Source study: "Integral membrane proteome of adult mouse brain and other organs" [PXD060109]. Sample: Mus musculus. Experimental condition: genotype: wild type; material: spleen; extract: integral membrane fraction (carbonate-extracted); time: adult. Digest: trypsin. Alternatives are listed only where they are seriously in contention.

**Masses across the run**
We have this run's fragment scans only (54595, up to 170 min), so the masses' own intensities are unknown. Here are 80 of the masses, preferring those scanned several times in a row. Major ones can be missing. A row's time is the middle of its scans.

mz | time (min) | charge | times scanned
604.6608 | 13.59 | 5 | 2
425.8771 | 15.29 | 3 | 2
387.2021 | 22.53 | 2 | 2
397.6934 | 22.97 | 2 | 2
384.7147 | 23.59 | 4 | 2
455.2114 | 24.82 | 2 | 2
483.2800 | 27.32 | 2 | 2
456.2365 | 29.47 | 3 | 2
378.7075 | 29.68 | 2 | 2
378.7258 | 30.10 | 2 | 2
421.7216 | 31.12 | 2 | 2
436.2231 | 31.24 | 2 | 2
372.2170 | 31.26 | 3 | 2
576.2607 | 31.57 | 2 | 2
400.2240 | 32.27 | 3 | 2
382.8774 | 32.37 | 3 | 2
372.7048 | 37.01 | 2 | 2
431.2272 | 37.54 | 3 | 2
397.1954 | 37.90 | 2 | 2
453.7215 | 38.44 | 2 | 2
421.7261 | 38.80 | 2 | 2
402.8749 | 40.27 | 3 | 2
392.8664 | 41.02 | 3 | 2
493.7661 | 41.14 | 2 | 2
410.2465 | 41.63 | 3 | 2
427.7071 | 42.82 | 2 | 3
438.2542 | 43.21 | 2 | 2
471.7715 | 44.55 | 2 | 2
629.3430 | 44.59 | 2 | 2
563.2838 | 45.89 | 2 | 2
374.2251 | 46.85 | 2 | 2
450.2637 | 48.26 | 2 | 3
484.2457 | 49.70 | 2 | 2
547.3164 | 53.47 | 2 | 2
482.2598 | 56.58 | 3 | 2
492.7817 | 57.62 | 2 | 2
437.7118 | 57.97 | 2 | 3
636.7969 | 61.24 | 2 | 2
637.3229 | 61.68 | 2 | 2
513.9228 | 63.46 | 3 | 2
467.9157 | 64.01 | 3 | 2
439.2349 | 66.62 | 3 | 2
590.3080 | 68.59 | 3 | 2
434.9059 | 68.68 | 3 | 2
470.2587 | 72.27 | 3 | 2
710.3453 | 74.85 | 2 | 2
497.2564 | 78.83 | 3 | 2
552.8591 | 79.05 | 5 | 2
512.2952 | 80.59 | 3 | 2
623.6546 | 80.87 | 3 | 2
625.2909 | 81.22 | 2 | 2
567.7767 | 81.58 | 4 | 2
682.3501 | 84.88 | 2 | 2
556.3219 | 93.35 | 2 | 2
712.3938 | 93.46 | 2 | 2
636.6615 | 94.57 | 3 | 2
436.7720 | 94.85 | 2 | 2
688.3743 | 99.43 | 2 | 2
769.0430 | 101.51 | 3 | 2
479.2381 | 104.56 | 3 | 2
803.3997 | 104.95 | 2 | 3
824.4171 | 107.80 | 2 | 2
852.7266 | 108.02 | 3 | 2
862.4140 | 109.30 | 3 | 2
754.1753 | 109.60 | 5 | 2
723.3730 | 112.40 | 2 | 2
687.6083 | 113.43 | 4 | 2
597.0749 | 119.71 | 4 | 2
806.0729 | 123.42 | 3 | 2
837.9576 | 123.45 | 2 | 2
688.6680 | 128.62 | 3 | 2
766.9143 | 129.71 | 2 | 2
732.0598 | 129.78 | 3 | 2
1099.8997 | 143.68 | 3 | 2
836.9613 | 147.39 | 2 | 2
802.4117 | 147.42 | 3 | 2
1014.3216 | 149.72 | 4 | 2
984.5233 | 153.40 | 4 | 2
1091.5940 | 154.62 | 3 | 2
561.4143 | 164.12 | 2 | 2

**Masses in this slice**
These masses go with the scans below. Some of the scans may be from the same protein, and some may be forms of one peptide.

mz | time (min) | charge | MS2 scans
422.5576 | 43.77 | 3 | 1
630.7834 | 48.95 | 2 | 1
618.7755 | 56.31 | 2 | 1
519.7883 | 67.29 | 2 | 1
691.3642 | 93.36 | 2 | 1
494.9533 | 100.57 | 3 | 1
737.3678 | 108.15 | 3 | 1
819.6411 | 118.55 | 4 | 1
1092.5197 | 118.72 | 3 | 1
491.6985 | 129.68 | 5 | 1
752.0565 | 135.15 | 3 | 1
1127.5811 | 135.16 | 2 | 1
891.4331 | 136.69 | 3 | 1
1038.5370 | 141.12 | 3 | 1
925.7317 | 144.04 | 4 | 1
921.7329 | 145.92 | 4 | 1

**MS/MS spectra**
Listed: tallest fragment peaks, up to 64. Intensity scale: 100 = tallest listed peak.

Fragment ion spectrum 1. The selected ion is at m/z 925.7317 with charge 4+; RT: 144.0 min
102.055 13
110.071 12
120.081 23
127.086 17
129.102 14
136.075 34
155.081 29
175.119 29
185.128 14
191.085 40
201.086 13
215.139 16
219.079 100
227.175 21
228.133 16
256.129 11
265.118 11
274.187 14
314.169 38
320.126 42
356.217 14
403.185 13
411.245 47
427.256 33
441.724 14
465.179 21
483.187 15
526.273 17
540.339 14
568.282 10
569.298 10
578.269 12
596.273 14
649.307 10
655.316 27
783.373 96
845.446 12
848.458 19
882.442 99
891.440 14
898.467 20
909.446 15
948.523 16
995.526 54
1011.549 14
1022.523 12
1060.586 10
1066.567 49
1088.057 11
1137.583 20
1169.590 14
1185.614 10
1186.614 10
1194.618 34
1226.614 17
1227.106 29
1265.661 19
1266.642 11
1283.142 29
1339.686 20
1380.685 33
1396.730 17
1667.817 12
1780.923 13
Assignments: 175.119 (y1 +R) | 274.187 (y2 +V) | 411.245 (y3 +H) | 526.273 (y4 +D) | 655.316 (y5 +E) | 783.373 (y6 +Q) | 882.442 (y7 +V) | 441.724 (y7++) | 995.526 (y8 +L) | 1066.567 (y9 +A) | 1137.583 (y10 +A) | 569.298 (y10++) | 1194.618 (y11 +G) | 1265.661 (y12 +A) | 1380.685 (y13 +D) | 1667.817 (y16 +TSV) | 1780.923 (y17 +I) | 1088.057 (y21++) | 1169.590 (y22++ +Y) | 1226.614 (y23++ +N) | 1283.142 (y24++ +L) | 1339.686 (y25++ +I) | 219.079 (b2 +M[+15.9949]A) | 320.126 (b3 +T) | 483.187 (b4 +Y) | 596.273 (b5 +L) | 909.446 (b8 +AEL) | 1022.523 (b9 +L) | 155.081 (b2-CH4SO) | 256.129 (b3-CH4SO) | 465.179 (b4-H2O) | 578.269 (b5-H2O) | 649.307 (b6-H2O) | 191.085 (a2) | 568.282 (a5) | 185.128 (internal LA) | 201.086 (internal AE) | 215.139 (internal IT) | 227.175 (internal LL) | 228.133 (internal LN) | 265.118 (internal TY) | 314.169 (internal LAE) | 356.217 (internal ELL) | 427.256 (internal LAEL) | 102.055 (imm. E) | 110.071 (imm. H) | 136.075 (imm. Y) | 1227.106 (y23++ isotope)
Suggested sequence: M[+15.9949]ATYLAELLILNYGTHVITSVDAGAALVQEDHVR, very strong, 99%
Protein: Macrophage-expressed gene 1 protein (Mpeg1, A1L314)

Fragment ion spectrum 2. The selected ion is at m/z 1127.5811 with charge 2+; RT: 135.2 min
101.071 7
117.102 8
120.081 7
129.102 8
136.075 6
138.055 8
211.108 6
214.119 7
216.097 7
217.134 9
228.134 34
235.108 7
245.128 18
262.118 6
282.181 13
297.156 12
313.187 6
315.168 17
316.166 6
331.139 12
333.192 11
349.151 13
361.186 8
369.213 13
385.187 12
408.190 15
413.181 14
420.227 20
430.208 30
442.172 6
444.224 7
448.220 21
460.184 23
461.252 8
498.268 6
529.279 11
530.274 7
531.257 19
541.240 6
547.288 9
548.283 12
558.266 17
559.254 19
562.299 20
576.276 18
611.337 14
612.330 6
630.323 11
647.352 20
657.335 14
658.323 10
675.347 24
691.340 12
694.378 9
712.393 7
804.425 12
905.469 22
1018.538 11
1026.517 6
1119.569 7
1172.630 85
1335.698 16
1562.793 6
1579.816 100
Assignments: 461.252 (y3 +WQK) | 562.299 (y4 +T) | 691.340 (y5 +E) | 804.425 (y6 +L) | 905.469 (y7 +T) | 1172.630 (y10 +PGI) | 1335.698 (y11 +Y) | 1579.816 (y13 +PF) | 228.134 (b2 +VQ) | 315.168 (b3 +S) | 576.276 (b6 +FGG) | 675.347 (b7 +V) | 129.102 (y1-H2O) | 1562.793 (y13-NH3) | 211.108 (b2-NH3) | 297.156 (b3-H2O) | 444.224 (b4-H2O) | 558.266 (b6-H2O) | 559.254 (b6-NH3) | 657.335 (b7-H2O) | 658.323 (b7-NH3) | 548.283 (a6) | 647.352 (a7) | 214.119 (internal GGV) | 216.097 (internal QS) | 217.134 (internal PF-CO) | 235.108 (internal SF) | 245.128 (internal PF) | 262.118 (internal FGG) | 349.151 (internal SFGG) | 361.186 (internal FGGV) | 369.213 (internal PGIT) | 408.190 (internal PFY) | 611.337 (internal PGITLE) | 101.071 (imm. Q) | 120.081 (imm. F) | 136.075 (imm. Y)
Suggested sequence: VQSFGGVPFYPGITLETWQK, strong, 95%
Protein: Macrophage-expressed gene 1 protein (Mpeg1, A1L314)

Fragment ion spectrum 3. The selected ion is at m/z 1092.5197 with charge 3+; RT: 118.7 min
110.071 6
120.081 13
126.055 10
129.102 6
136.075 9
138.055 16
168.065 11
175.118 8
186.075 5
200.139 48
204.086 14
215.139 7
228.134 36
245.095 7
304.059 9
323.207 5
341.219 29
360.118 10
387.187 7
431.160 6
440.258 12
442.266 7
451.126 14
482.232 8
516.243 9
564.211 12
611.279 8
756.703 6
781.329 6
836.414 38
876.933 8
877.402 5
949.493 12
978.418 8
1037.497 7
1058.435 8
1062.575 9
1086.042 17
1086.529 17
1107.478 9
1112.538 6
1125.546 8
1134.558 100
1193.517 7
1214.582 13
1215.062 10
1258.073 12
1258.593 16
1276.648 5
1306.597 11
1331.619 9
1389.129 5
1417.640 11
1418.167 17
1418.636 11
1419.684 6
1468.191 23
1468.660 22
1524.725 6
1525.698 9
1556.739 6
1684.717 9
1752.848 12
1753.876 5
Assignments: 175.118 (y1 +R) | 482.232 (y4 +GYS) | 611.279 (y5 +E) | 978.418 (y8 +THE) | 1193.517 (y10 +SQ) | 1306.597 (y11 +L) | 1419.684 (y12 +L) | 1556.739 (y13 +H) | 1752.848 (y15 +PV) | 876.933 (y15++) | 1037.497 (y18++ +GYT) | 1086.042 (y19++ +P) | 1134.558 (y20++ +P) | 1214.582 (y21++ +C[+57.0215]) | 1258.073 (y22++ +S) | 1331.619 (y23++ +F) | 1389.129 (y24++ +D) | 1417.640 (y25++ +G) | 1468.191 (y26++ +T) | 1524.725 (y27++ +L) | 228.134 (b2 +NL) | 341.219 (b3 +L) | 442.266 (b4 +T) | 1125.546 (y20-H2O++) | 323.207 (b3-H2O) | 200.139 (a2) | 1086.529 (precursor-H2O+++) | 215.139 (internal LT) | 387.187 (internal LTGD) | 516.243 (internal PPGYT) | 110.071 (imm. H) | 120.081 (imm. F) | 136.075 (imm. Y)
Suggested sequence: NLLTGDFSC[+57.0215]PPGYTPVHLLSQTHEEGYSR, very strong, 99%
Protein: a variant or close relative of Macrophage-expressed gene 1 protein (Mpeg1, A1L314)

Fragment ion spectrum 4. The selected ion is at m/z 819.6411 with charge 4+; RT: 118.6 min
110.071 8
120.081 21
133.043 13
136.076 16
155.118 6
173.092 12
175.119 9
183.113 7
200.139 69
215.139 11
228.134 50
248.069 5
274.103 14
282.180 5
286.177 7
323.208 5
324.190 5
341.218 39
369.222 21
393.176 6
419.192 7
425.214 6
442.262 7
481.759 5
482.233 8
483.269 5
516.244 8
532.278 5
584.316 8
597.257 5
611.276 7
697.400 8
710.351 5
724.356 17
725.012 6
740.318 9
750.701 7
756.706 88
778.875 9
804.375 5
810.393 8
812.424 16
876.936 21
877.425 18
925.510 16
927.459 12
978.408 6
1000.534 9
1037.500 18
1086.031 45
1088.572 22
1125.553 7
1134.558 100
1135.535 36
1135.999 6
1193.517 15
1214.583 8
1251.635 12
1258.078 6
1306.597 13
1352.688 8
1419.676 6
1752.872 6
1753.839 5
Same neutral mass as scan 3, in a different charge state and at about the same time. Shared peaks include scan 3's y12, y15, y15++, y18++, y19++, y20++, y21++ and y22++.
Assignments: 175.119 (y1 +R) | 425.214 (y3 +YS) | 482.233 (y4 +G) | 611.276 (y5 +E) | 740.318 (y6 +E) | 1193.517 (y10) | 597.257 (y10++) | 1306.597 (y11 +L) | 1419.676 (y12 +L) | 710.351 (y12++) | 778.875 (y13++ +H) | 1752.872 (y15 +PV) | 876.936 (y15++) | 927.459 (y16++ +T) | 1037.500 (y18++ +GY) | 1086.031 (y19++ +P) | 724.356 (y19+++) | 1134.558 (y20++ +P) | 756.706 (y20+++) | 1214.583 (y21++ +C[+57.0215]) | 1258.078 (y22++ +S) | 228.134 (b2 +NL) | 341.218 (b3 +L) | 442.262 (b4 +T) | 1125.553 (y20-H2O++) | 323.208 (b3-H2O) | 324.190 (b3-NH3) | 200.139 (a2) | 215.139 (internal LT) | 248.069 (internal SC[+57.0215]) | 274.103 (internal TGD) | 419.192 (internal PGYT) | 516.244 (internal PPGYT) | 110.071 (imm. H) | 120.081 (imm. F) | 133.043 (imm. C(cam)) | 136.076 (imm. Y)
Suggested sequence: NLLTGDFSC[+57.0215]PPGYTPVHLLSQTHEEGYSR, very strong, 99%
Protein: a variant or close relative of Macrophage-expressed gene 1 protein (Mpeg1, A1L314)
Likely interfering peptide: TALTYYLDITNPPR (2+), giving 173.092 (b2) | 286.177 (b3) | 369.222 (y3) | 483.269 (y4) | 584.316 (y5) | 697.400 (y6) | 812.424 (y7) | 925.510 (y8) | 1088.572 (y9) | 1251.635 (y10) | 1352.688 (y11)

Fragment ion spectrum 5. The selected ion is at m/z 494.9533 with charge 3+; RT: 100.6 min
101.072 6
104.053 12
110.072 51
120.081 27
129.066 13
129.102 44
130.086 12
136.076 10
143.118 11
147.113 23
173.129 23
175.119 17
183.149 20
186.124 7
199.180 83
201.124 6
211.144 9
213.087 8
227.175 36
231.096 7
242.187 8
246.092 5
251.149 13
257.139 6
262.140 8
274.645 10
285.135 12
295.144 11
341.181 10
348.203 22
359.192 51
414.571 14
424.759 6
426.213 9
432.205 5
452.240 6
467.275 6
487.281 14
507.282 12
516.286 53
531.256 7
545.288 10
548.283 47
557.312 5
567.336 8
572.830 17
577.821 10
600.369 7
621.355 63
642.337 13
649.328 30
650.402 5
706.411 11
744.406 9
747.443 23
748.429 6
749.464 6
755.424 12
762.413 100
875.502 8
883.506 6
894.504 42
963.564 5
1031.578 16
Assignments: 147.113 (y1 +K) | 262.140 (y2 +D) | 359.192 (y3 +P) | 487.281 (y4 +K) | 600.369 (y5 +I) | 747.443 (y6 +F) | 894.504 (y7 +F) | 1031.578 (y8 +H) | 516.286 (y8++) | 572.830 (y9++ +L) | 621.355 (y10++ +P) | 414.571 (y10+++) | 706.411 (y12++ +GL) | 129.066 (b2 +AG) | 129.102 (y1-H2O) | 130.086 (y1-NH3) | 341.181 (y3-H2O) | 507.282 (y8-H2O++) | 101.072 (a2) | 348.203 (internal PLH) | 432.205 (internal HFF) | 545.288 (internal LHFF) | 642.337 (internal PLHFF) | 755.424 (internal PLHFFI) | 110.072 (imm. H) | 120.081 (imm. F)
Suggested sequence: AGLPLHFFIKPDK, very strong, 99%
Protein: Macrophage-expressed gene 1 protein (Mpeg1, A1L314)

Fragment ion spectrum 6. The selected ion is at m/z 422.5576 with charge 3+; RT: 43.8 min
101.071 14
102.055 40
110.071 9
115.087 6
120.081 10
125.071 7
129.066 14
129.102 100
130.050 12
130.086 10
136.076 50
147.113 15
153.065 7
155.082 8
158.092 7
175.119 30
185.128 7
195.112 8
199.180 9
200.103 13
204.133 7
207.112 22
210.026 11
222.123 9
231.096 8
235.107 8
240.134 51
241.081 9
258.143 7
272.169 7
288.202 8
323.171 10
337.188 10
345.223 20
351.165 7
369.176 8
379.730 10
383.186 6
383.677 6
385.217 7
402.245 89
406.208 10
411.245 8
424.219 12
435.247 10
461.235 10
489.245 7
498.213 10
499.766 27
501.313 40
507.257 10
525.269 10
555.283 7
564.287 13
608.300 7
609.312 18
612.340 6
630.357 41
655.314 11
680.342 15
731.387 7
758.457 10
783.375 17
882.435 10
Compared with scan 1, this peptide measures about 2434.25 Da lighter. The peaks in common include that scan's y1, y3, y5, y6 and y7.
Assignments: 175.119 (y1 +R) | 411.245 (y3 +HV) | 655.314 (y5 +ED) | 783.375 (y6 +Q) | 882.435 (y7 +V) | 129.066 (b2 +AG) | 200.103 (b3 +A) | 158.092 (y1-NH3) | 383.186 (y6-H2O++) | 383.677 (y6-NH3++) | 525.269 (y9-NH3++) | 101.071 (a2) | 102.055 (imm. E) | 110.071 (imm. H)
Suggested sequence: AGAALVQEDHVR, very strong, 99%
Protein: Macrophage-expressed gene 1 protein (Mpeg1, A1L314)

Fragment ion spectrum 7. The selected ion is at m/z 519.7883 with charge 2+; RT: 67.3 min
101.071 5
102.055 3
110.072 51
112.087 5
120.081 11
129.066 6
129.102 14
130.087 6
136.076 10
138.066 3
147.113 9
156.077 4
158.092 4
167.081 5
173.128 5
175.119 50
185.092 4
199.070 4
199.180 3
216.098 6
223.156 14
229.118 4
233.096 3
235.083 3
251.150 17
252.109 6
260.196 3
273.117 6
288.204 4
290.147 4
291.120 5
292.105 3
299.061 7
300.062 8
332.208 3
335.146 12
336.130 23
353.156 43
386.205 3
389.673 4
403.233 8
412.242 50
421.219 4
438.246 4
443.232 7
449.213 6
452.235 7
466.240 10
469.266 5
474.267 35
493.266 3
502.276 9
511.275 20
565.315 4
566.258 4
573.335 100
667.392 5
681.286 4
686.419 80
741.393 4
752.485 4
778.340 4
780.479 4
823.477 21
Assignments: 175.119 (y1 +R) | 290.147 (y2 +D) | 403.233 (y3 +I) | 474.267 (y4 +A) | 573.335 (y5 +V) | 686.419 (y6 +L) | 823.477 (y7 +H) | 412.242 (y7++) | 469.266 (y8++ +N) | 216.098 (b2 +TN) | 353.156 (b3 +H) | 466.240 (b4 +L) | 158.092 (y1-NH3) | 273.117 (y2-NH3) | 386.205 (y3-NH3) | 199.070 (b2-NH3) | 335.146 (b3-H2O) | 336.130 (b3-NH3) | 449.213 (b4-NH3) | 438.246 (a4) | 511.275 (precursor-NH3++) | 223.156 (internal HL-CO) | 229.118 (internal ID) | 251.150 (internal HL) | 252.109 (internal NH) | 110.072 (imm. H) | 112.087 (imm. R-NH3)
Suggested sequence: TNHLVAIDR, very strong, 99%
Protein: Macrophage-expressed gene 1 protein (Mpeg1, A1L314)

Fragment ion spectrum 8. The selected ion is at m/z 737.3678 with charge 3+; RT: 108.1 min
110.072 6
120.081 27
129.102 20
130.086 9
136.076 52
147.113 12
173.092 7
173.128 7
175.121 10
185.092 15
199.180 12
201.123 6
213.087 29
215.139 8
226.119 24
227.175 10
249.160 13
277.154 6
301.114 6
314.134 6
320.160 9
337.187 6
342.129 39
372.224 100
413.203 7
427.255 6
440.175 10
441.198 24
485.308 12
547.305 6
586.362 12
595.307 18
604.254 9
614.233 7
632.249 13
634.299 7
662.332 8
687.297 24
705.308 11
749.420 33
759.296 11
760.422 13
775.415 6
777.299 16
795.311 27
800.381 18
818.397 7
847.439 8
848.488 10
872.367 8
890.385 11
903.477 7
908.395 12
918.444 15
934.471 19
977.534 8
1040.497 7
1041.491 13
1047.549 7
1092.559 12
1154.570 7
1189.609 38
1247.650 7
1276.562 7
Assignments: 147.113 (y1 +K) | 372.224 (y3 +PQ) | 485.308 (y4 +I) | 586.362 (y5 +T) | 749.420 (y6 +Y) | 848.488 (y7 +V) | 977.534 (y8 +E) | 1092.559 (y9 +D) | 1189.609 (y10 +P) | 595.307 (y10++) | 632.249 (b6) | 795.311 (b7 +Y) | 908.395 (b8 +I) | 129.102 (y1-H2O) | 130.086 (y1-NH3) | 185.092 (b2-H2O) | 314.134 (b3-H2O) | 614.233 (b6-H2O) | 777.299 (b7-H2O) | 890.385 (b8-H2O) | 604.254 (a6) | 199.180 (internal II-CO) | 213.087 (internal PD) | 215.139 (internal TI) | 226.119 (internal PQ) | 227.175 (internal II) | 249.160 (internal YI-CO) | 277.154 (internal YI) | 301.114 (internal DGQ) | 342.129 (internal PDE) | 441.198 (internal PDEV) | 705.308 (internal PDEVYT) | 136.076 (imm. Y)
Suggested sequence: TTEDGQYIIPDEVYTIPQK, very strong, 99%
Protein: Macrophage-expressed gene 1 protein (Mpeg1, A1L314)

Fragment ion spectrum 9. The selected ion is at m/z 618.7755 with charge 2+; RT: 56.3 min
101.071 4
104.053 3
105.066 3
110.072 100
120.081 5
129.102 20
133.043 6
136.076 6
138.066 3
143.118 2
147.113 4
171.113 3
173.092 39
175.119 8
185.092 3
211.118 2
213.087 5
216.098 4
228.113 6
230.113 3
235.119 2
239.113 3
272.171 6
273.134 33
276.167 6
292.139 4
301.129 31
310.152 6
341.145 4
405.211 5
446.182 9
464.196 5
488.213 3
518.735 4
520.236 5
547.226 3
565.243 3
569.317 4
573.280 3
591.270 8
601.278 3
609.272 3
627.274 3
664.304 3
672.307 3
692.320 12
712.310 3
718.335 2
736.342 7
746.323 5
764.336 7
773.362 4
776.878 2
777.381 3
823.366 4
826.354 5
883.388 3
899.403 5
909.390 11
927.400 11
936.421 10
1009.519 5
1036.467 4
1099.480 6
Assignments: 173.092 (y2 +PG) | 310.152 (y3 +H) | 672.307 (y6 +FNT) | 773.362 (y7 +T) | 936.421 (y8 +Y) | 1099.480 (y9 +Y) | 301.129 (b2 +HY) | 464.196 (b3 +Y) | 565.243 (b4 +T) | 712.310 (b5 +F) | 826.354 (b6 +N) | 927.400 (b7 +T) | 292.139 (y3-H2O) | 446.182 (b3-H2O) | 547.226 (b4-H2O) | 909.390 (b7-H2O) | 273.134 (a2) | 899.403 (a7) | 211.118 (internal TH-CO) | 216.098 (internal NT) | 235.119 (internal HP) | 239.113 (internal TH) | 110.072 (imm. H) | 120.081 (imm. F) | 136.076 (imm. Y)
Suggested sequence: HYYTFNTHPG, very strong, 99%
Protein: Macrophage-expressed gene 1 protein (Mpeg1, A1L314)

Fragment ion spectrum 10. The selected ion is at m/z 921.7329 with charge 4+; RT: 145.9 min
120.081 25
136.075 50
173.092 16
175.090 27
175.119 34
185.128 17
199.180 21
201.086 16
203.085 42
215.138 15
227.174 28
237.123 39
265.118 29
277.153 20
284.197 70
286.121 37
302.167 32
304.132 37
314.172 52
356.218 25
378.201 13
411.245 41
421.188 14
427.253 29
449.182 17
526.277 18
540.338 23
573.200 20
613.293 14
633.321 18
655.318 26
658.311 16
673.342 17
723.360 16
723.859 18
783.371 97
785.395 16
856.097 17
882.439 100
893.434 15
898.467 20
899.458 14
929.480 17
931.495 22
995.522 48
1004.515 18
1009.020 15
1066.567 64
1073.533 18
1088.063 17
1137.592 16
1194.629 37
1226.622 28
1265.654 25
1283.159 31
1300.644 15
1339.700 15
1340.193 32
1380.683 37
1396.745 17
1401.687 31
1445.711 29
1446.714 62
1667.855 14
Relative to scan 1, the neutral mass is about 16.00 Da lighter. The peaks in common include scan 1's y10, y11, y12, y13, y21++, y23++, y24++ and y25++. Shifted by that mass: scan 1's b2 to 203.085, b3 to 304.132, b8 to 893.434.
Assignments: 175.119 (y1 +R) | 411.245 (y3 +HV) | 526.277 (y4 +D) | 655.318 (y5 +E) | 783.371 (y6 +Q) | 882.439 (y7 +V) | 995.522 (y8 +L) | 1066.567 (y9 +A) | 1137.592 (y10 +A) | 1194.629 (y11 +G) | 1265.654 (y12 +A) | 633.321 (y12++) | 1380.683 (y13 +D) | 1009.020 (y19++) | 1088.063 (y21++ +GT) | 1226.622 (y23++ +NY) | 1283.159 (y24++ +L) | 1339.700 (y25++ +I) | 203.085 (b2 +MA) | 304.132 (b3 +T) | 893.434 (b8) | 1667.855 (b15) | 931.495 (y18-H2O++) | 286.121 (b3-H2O) | 449.182 (b4-H2O) | 175.090 (a2) | 173.092 (internal AT) | 185.128 (internal LA) | 199.180 (internal LL-CO) | 201.086 (internal AE) | 215.138 (internal IT) | 227.174 (internal LL) | 237.123 (internal TY-CO) | 265.118 (internal TY) | 277.153 (internal YL) | 284.197 (internal ALV) | 314.172 (internal LAE) | 356.218 (internal ELL) | 378.201 (internal TYL) | 427.253 (internal LAEL) | 136.075 (imm. Y) | 1340.193 (y25++ isotope)
Suggested sequence: MATYLAELLILNYGTHVITSVDAGAALVQEDHVR, very strong, 99%
Protein: Macrophage-expressed gene 1 protein (Mpeg1, A1L314)

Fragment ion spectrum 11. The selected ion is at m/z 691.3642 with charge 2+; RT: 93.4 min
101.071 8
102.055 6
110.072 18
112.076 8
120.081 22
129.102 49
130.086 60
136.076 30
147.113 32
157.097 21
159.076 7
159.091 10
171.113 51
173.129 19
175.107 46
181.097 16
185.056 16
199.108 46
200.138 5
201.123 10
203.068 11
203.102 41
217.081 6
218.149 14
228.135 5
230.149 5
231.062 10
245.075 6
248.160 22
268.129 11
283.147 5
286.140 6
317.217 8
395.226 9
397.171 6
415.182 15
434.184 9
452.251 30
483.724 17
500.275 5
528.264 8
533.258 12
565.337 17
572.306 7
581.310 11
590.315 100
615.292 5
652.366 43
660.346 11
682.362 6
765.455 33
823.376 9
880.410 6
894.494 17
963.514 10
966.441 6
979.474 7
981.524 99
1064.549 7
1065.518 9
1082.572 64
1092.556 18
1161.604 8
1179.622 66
Assignments: 147.113 (y1 +K) | 248.160 (y2 +T) | 395.226 (y3 +F) | 452.251 (y4 +G) | 565.337 (y5 +L) | 652.366 (y6 +S) | 765.455 (y7 +L) | 894.494 (y8 +E) | 981.524 (y9 +S) | 1082.572 (y10 +T) | 1179.622 (y11 +P) | 590.315 (y11++) | 203.102 (b2 +TT) | 129.102 (y1-H2O) | 130.086 (y1-NH3) | 230.149 (y2-H2O) | 963.514 (y9-H2O) | 1161.604 (y11-H2O) | 581.310 (y11-H2O++) | 175.107 (a2) | 682.362 (precursor-H2O++) | 171.113 (internal LG) | 173.129 (internal LS-CO) | 181.097 (internal TP-H2O) | 199.108 (internal TP) | 201.123 (internal LS) | 217.081 (internal SE) | 268.129 (internal PTS-H2O) | 286.140 (internal PTS) | 415.182 (internal PTSE) | 528.264 (internal PTSEL) | 102.055 (imm. E) | 120.081 (imm. F)
Suggested sequence: TTPTSELSLGFTK, very strong, 99%
Protein: Macrophage-expressed gene 1 protein (Mpeg1, A1L314)

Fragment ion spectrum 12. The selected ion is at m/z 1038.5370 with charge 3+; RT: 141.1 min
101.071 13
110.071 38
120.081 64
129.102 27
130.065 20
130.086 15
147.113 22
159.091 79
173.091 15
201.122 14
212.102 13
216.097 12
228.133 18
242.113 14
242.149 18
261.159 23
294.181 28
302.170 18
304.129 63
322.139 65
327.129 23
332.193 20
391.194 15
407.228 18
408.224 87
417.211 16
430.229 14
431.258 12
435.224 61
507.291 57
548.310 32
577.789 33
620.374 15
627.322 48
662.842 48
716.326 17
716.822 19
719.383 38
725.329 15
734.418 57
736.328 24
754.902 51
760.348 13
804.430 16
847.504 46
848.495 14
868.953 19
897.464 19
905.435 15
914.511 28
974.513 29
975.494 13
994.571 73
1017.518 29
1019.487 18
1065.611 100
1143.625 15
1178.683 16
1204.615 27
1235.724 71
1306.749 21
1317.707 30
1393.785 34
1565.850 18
Assignments: 147.113 (y1 +K) | 294.181 (y2 +F) | 408.224 (y3 +N) | 507.291 (y4 +V) | 620.374 (y5 +I) | 734.418 (y6 +N) | 847.504 (y7 +L) | 994.571 (y8 +F) | 1065.611 (y9 +A) | 1178.683 (y10 +I) | 1235.724 (y11 +G) | 1306.749 (y12 +A) | 1393.785 (y13 +S) | 322.139 (b3 +SSF) | 435.224 (b4 +L) | 548.310 (b5 +L) | 905.435 (b8 +DNQ) | 1019.487 (b9 +N) | 129.102 (y1-H2O) | 130.086 (y1-NH3) | 391.194 (y3-NH3) | 304.129 (b3-H2O) | 417.211 (b4-H2O) | 760.348 (b7-NH3) | 407.228 (a4) | 173.091 (internal TA) | 201.122 (internal TV) | 216.097 (internal SQ) | 228.133 (internal LN) | 242.149 (internal AGI) | 261.159 (internal FL) | 302.170 (internal TVT) | 101.071 (imm. Q) | 120.081 (imm. F)
Suggested sequence: SSFLLDNQNSQNTVTASAGIAFLNIVNFK, very strong, 99%
Protein: Macrophage-expressed gene 1 protein (Mpeg1, A1L314)

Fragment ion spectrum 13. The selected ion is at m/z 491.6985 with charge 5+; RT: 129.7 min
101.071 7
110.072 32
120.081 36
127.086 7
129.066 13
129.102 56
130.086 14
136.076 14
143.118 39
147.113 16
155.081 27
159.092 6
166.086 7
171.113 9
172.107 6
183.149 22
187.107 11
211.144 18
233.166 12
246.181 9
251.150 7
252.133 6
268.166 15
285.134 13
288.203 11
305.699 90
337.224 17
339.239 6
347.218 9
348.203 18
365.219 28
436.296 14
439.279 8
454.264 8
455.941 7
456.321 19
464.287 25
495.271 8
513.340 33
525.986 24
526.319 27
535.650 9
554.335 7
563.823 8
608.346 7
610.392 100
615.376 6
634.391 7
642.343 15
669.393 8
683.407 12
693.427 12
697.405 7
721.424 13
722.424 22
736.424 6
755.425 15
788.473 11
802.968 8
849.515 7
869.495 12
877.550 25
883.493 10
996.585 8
Assignments: 147.113 (y1 +K) | 246.181 (y2 +V) | 456.321 (y4 +PL) | 513.340 (y5 +G) | 610.392 (y6 +P) | 305.699 (y6++) | 877.550 (y9 +PGL) | 439.279 (y9++) | 129.066 (b2 +AG) | 736.424 (b7) | 883.493 (b8 +F) | 129.102 (y1-H2O) | 130.086 (y1-NH3) | 101.071 (a2) | 252.133 (internal PGP) | 268.166 (internal GLP) | 339.239 (internal IKP) | 348.203 (internal PLH) | 365.219 (internal PGLP) | 454.264 (internal IKPD) | 464.287 (internal PGPLV) | 495.271 (internal PLHF) | 642.343 (internal PLHFF) | 755.425 (internal PLHFFI) | 110.072 (imm. H) | 120.081 (imm. F)
Suggested sequence: AGLPLHFFIKPDKLPGLPGPLVK, strong, 90%
Protein: Macrophage-expressed gene 1 protein (Mpeg1, A1L314)

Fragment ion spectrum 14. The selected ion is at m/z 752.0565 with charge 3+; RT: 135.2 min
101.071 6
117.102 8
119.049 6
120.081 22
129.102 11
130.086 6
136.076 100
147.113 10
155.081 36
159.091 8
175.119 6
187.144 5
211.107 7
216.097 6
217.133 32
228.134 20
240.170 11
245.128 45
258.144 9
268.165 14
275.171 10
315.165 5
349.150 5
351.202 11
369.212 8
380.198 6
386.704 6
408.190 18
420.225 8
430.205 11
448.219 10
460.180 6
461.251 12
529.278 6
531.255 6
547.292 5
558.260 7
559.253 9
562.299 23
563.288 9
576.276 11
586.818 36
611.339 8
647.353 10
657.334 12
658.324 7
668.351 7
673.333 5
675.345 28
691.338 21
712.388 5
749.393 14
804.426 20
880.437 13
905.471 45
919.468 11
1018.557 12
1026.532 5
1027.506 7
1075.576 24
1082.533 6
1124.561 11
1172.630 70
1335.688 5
Same neutral mass as scan 2, in a different charge state and at about the same time. The peaks in common include that scan's b7, y3, y4, y5, y6, y7, y10 and y11.
Assignments: 147.113 (y1 +K) | 275.171 (y2 +Q) | 461.251 (y3 +W) | 562.299 (y4 +T) | 691.338 (y5 +E) | 804.426 (y6 +L) | 905.471 (y7 +T) | 1018.557 (y8 +I) | 1075.576 (y9 +G) | 1172.630 (y10 +P) | 586.818 (y10++) | 1335.688 (y11 +Y) | 668.351 (y11++) | 228.134 (b2 +VQ) | 315.165 (b3 +S) | 576.276 (b6 +FGG) | 675.345 (b7 +V) | 919.468 (b9 +PF) | 1082.533 (b10 +Y) | 129.102 (y1-H2O) | 130.086 (y1-NH3) | 258.144 (y2-NH3) | 673.333 (y5-H2O) | 211.107 (b2-NH3) | 559.253 (b6-NH3) | 657.334 (b7-H2O) | 658.324 (b7-NH3) | 647.353 (a7) | 155.081 (internal PG) | 216.097 (internal QS) | 217.133 (internal PF-CO) | 245.128 (internal PF) | 268.165 (internal PGI) | 349.150 (internal SFGG) | 369.212 (internal PGIT) | 408.190 (internal PFY) | 611.339 (internal PGITLE) | 101.071 (imm. Q) | 120.081 (imm. F) | 136.076 (imm. Y) | 159.091 (imm. W)
Suggested sequence: VQSFGGVPFYPGITLETWQK, very strong, 99%
Protein: Macrophage-expressed gene 1 protein (Mpeg1, A1L314)

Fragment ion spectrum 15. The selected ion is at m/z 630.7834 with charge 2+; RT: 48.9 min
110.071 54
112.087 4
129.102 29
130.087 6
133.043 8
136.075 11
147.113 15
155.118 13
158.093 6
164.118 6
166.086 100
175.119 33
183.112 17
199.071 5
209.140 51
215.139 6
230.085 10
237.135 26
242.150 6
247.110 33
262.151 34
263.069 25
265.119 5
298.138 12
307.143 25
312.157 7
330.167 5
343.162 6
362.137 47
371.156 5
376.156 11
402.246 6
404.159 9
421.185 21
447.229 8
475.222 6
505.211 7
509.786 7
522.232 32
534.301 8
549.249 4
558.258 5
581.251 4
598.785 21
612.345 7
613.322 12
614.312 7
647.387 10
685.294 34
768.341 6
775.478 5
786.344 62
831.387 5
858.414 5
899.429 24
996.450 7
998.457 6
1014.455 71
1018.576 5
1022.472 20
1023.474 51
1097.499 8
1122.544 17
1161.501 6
Assignments: 147.113 (y1 +K) | 307.143 (y2 +C[+57.0215]) | 421.185 (y3 +N) | 522.232 (y4 +T) | 685.294 (y5 +Y) | 786.344 (y6 +T) | 899.429 (y7 +L) | 1014.455 (y8 +D) | 1161.501 (y9 +M[+15.9949]) | 581.251 (y9++) | 247.110 (b2 +VM[+15.9949]) | 362.137 (b3 +D) | 475.222 (b4 +L) | 129.102 (y1-H2O) | 130.087 (y1-NH3) | 404.159 (y3-NH3) | 505.211 (y4-NH3) | 768.341 (y6-H2O) | 996.450 (y8-H2O) | 1097.499 (y9-CH4SO) | 549.249 (y9-CH4SO++) | 183.112 (b2-CH4SO) | 298.138 (b3-CH4SO) | 558.258 (b5-H2O) | 447.229 (a4) | 598.785 (precursor-CH4SO++) | 312.157 (internal DLT-H2O) | 330.167 (internal DLT) | 376.156 (internal M[+15.9949]DL) | 133.043 (imm. C(cam)) | 136.075 (imm. Y)
Suggested sequence: VM[+15.9949]DLTYTNC[+57.0215]K, very strong, 99%
Protein: Macrophage-expressed gene 1 protein (Mpeg1, A1L314)

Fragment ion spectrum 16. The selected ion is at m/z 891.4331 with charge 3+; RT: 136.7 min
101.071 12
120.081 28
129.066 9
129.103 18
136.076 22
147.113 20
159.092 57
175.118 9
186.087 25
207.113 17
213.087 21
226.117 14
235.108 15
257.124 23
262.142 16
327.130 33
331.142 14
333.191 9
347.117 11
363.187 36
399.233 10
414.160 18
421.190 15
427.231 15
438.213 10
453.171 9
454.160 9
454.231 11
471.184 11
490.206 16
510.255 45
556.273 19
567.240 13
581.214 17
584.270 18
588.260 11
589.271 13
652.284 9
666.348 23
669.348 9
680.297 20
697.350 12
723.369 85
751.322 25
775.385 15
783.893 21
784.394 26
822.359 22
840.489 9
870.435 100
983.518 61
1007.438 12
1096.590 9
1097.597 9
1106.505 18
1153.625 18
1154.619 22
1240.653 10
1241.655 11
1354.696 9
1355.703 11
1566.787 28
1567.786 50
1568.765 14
Assignments: 147.113 (y1 +K) | 262.142 (y2 +D) | 363.187 (y3 +T) | 510.255 (y4 +F) | 666.348 (y6 +GV) | 723.369 (y7 +G) | 870.435 (y8 +F) | 983.518 (y9 +L) | 1096.590 (y10 +L) | 1153.625 (y11 +G) | 1240.653 (y12 +S) | 1354.696 (y13 +N) | 1566.787 (y15 +PD) | 783.893 (y15++) | 235.108 (b2 +AY) | 421.190 (b3 +W) | 581.214 (b4 +C[+57.0215]) | 751.322 (b6 +VA) | 822.359 (b7 +A) | 1007.438 (b9 +GQ) | 1106.505 (b10 +V) | 129.103 (y1-H2O) | 669.348 (y13-NH3++) | 775.385 (y15-NH3++) | 207.113 (a2) | 129.066 (internal AG) | 186.087 (internal GQ) | 213.087 (internal PD) | 257.124 (internal AGQ) | 327.130 (internal PDN) | 331.142 (internal C[+57.0215]VA) | 347.117 (internal WC[+57.0215]) | 414.160 (internal PDNS) | 471.184 (internal PDNSG) | 584.270 (internal PDNSGL) | 101.071 (imm. Q) | 120.081 (imm. F) | 136.076 (imm. Y) | 159.092 (imm. W) | 784.394 (y15++ isotope) | 1097.597 (y10 isotope) | 1154.619 (y11 isotope) | 1241.655 (y12 isotope) | 1355.703 (y13 isotope) | 1567.786 (y15 isotope)
Suggested sequence: AYWC[+57.0215]VAAGQVPDNSGLLFGGVFTDK, very strong, 99%
Protein: Macrophage-expressed gene 1 protein (Mpeg1, A1L314)

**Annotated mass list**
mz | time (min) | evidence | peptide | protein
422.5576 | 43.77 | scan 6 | AGAALVQEDHVR | Mpeg1
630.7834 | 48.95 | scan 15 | VM[+15.9949]DLTYTNC[+57.0215]K | Mpeg1
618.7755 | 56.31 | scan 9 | HYYTFNTHPG | Mpeg1
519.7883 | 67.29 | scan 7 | TNHLVAIDR | Mpeg1
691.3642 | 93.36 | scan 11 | TTPTSELSLGFTK | Mpeg1
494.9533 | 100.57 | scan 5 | AGLPLHFFIKPDK | Mpeg1
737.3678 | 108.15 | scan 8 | TTEDGQYIIPDEVYTIPQK | Mpeg1
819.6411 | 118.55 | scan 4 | NLLTGDFSC[+57.0215]PPGYTPVHLLSQTHEEGYSR | a variant or close relative of Mpeg1
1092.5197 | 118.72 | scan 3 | NLLTGDFSC[+57.0215]PPGYTPVHLLSQTHEEGYSR | a variant or close relative of Mpeg1
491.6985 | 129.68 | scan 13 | AGLPLHFFIKPDKLPGLPGPLVK | Mpeg1
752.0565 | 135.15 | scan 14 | VQSFGGVPFYPGITLETWQK | Mpeg1
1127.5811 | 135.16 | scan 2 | VQSFGGVPFYPGITLETWQK | Mpeg1
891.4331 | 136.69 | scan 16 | AYWC[+57.0215]VAAGQVPDNSGLLFGGVFTDK | Mpeg1
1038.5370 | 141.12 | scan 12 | SSFLLDNQNSQNTVTASAGIAFLNIVNFK | Mpeg1
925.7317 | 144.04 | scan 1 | M[+15.9949]ATYLAELLILNYGTHVITSVDAGAALVQEDHVR | Mpeg1
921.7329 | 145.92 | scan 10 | MATYLAELLILNYGTHVITSVDAGAALVQEDHVR | Mpeg1

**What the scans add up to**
- Scans 1, 2, 3, 4, 5, 6, 7, 8, 9, 10, 11, 12, 13, 14, 15 and 16: 13 peptides of Macrophage-expressed gene 1 protein (Mpeg1, A1L314) or of its close relatives.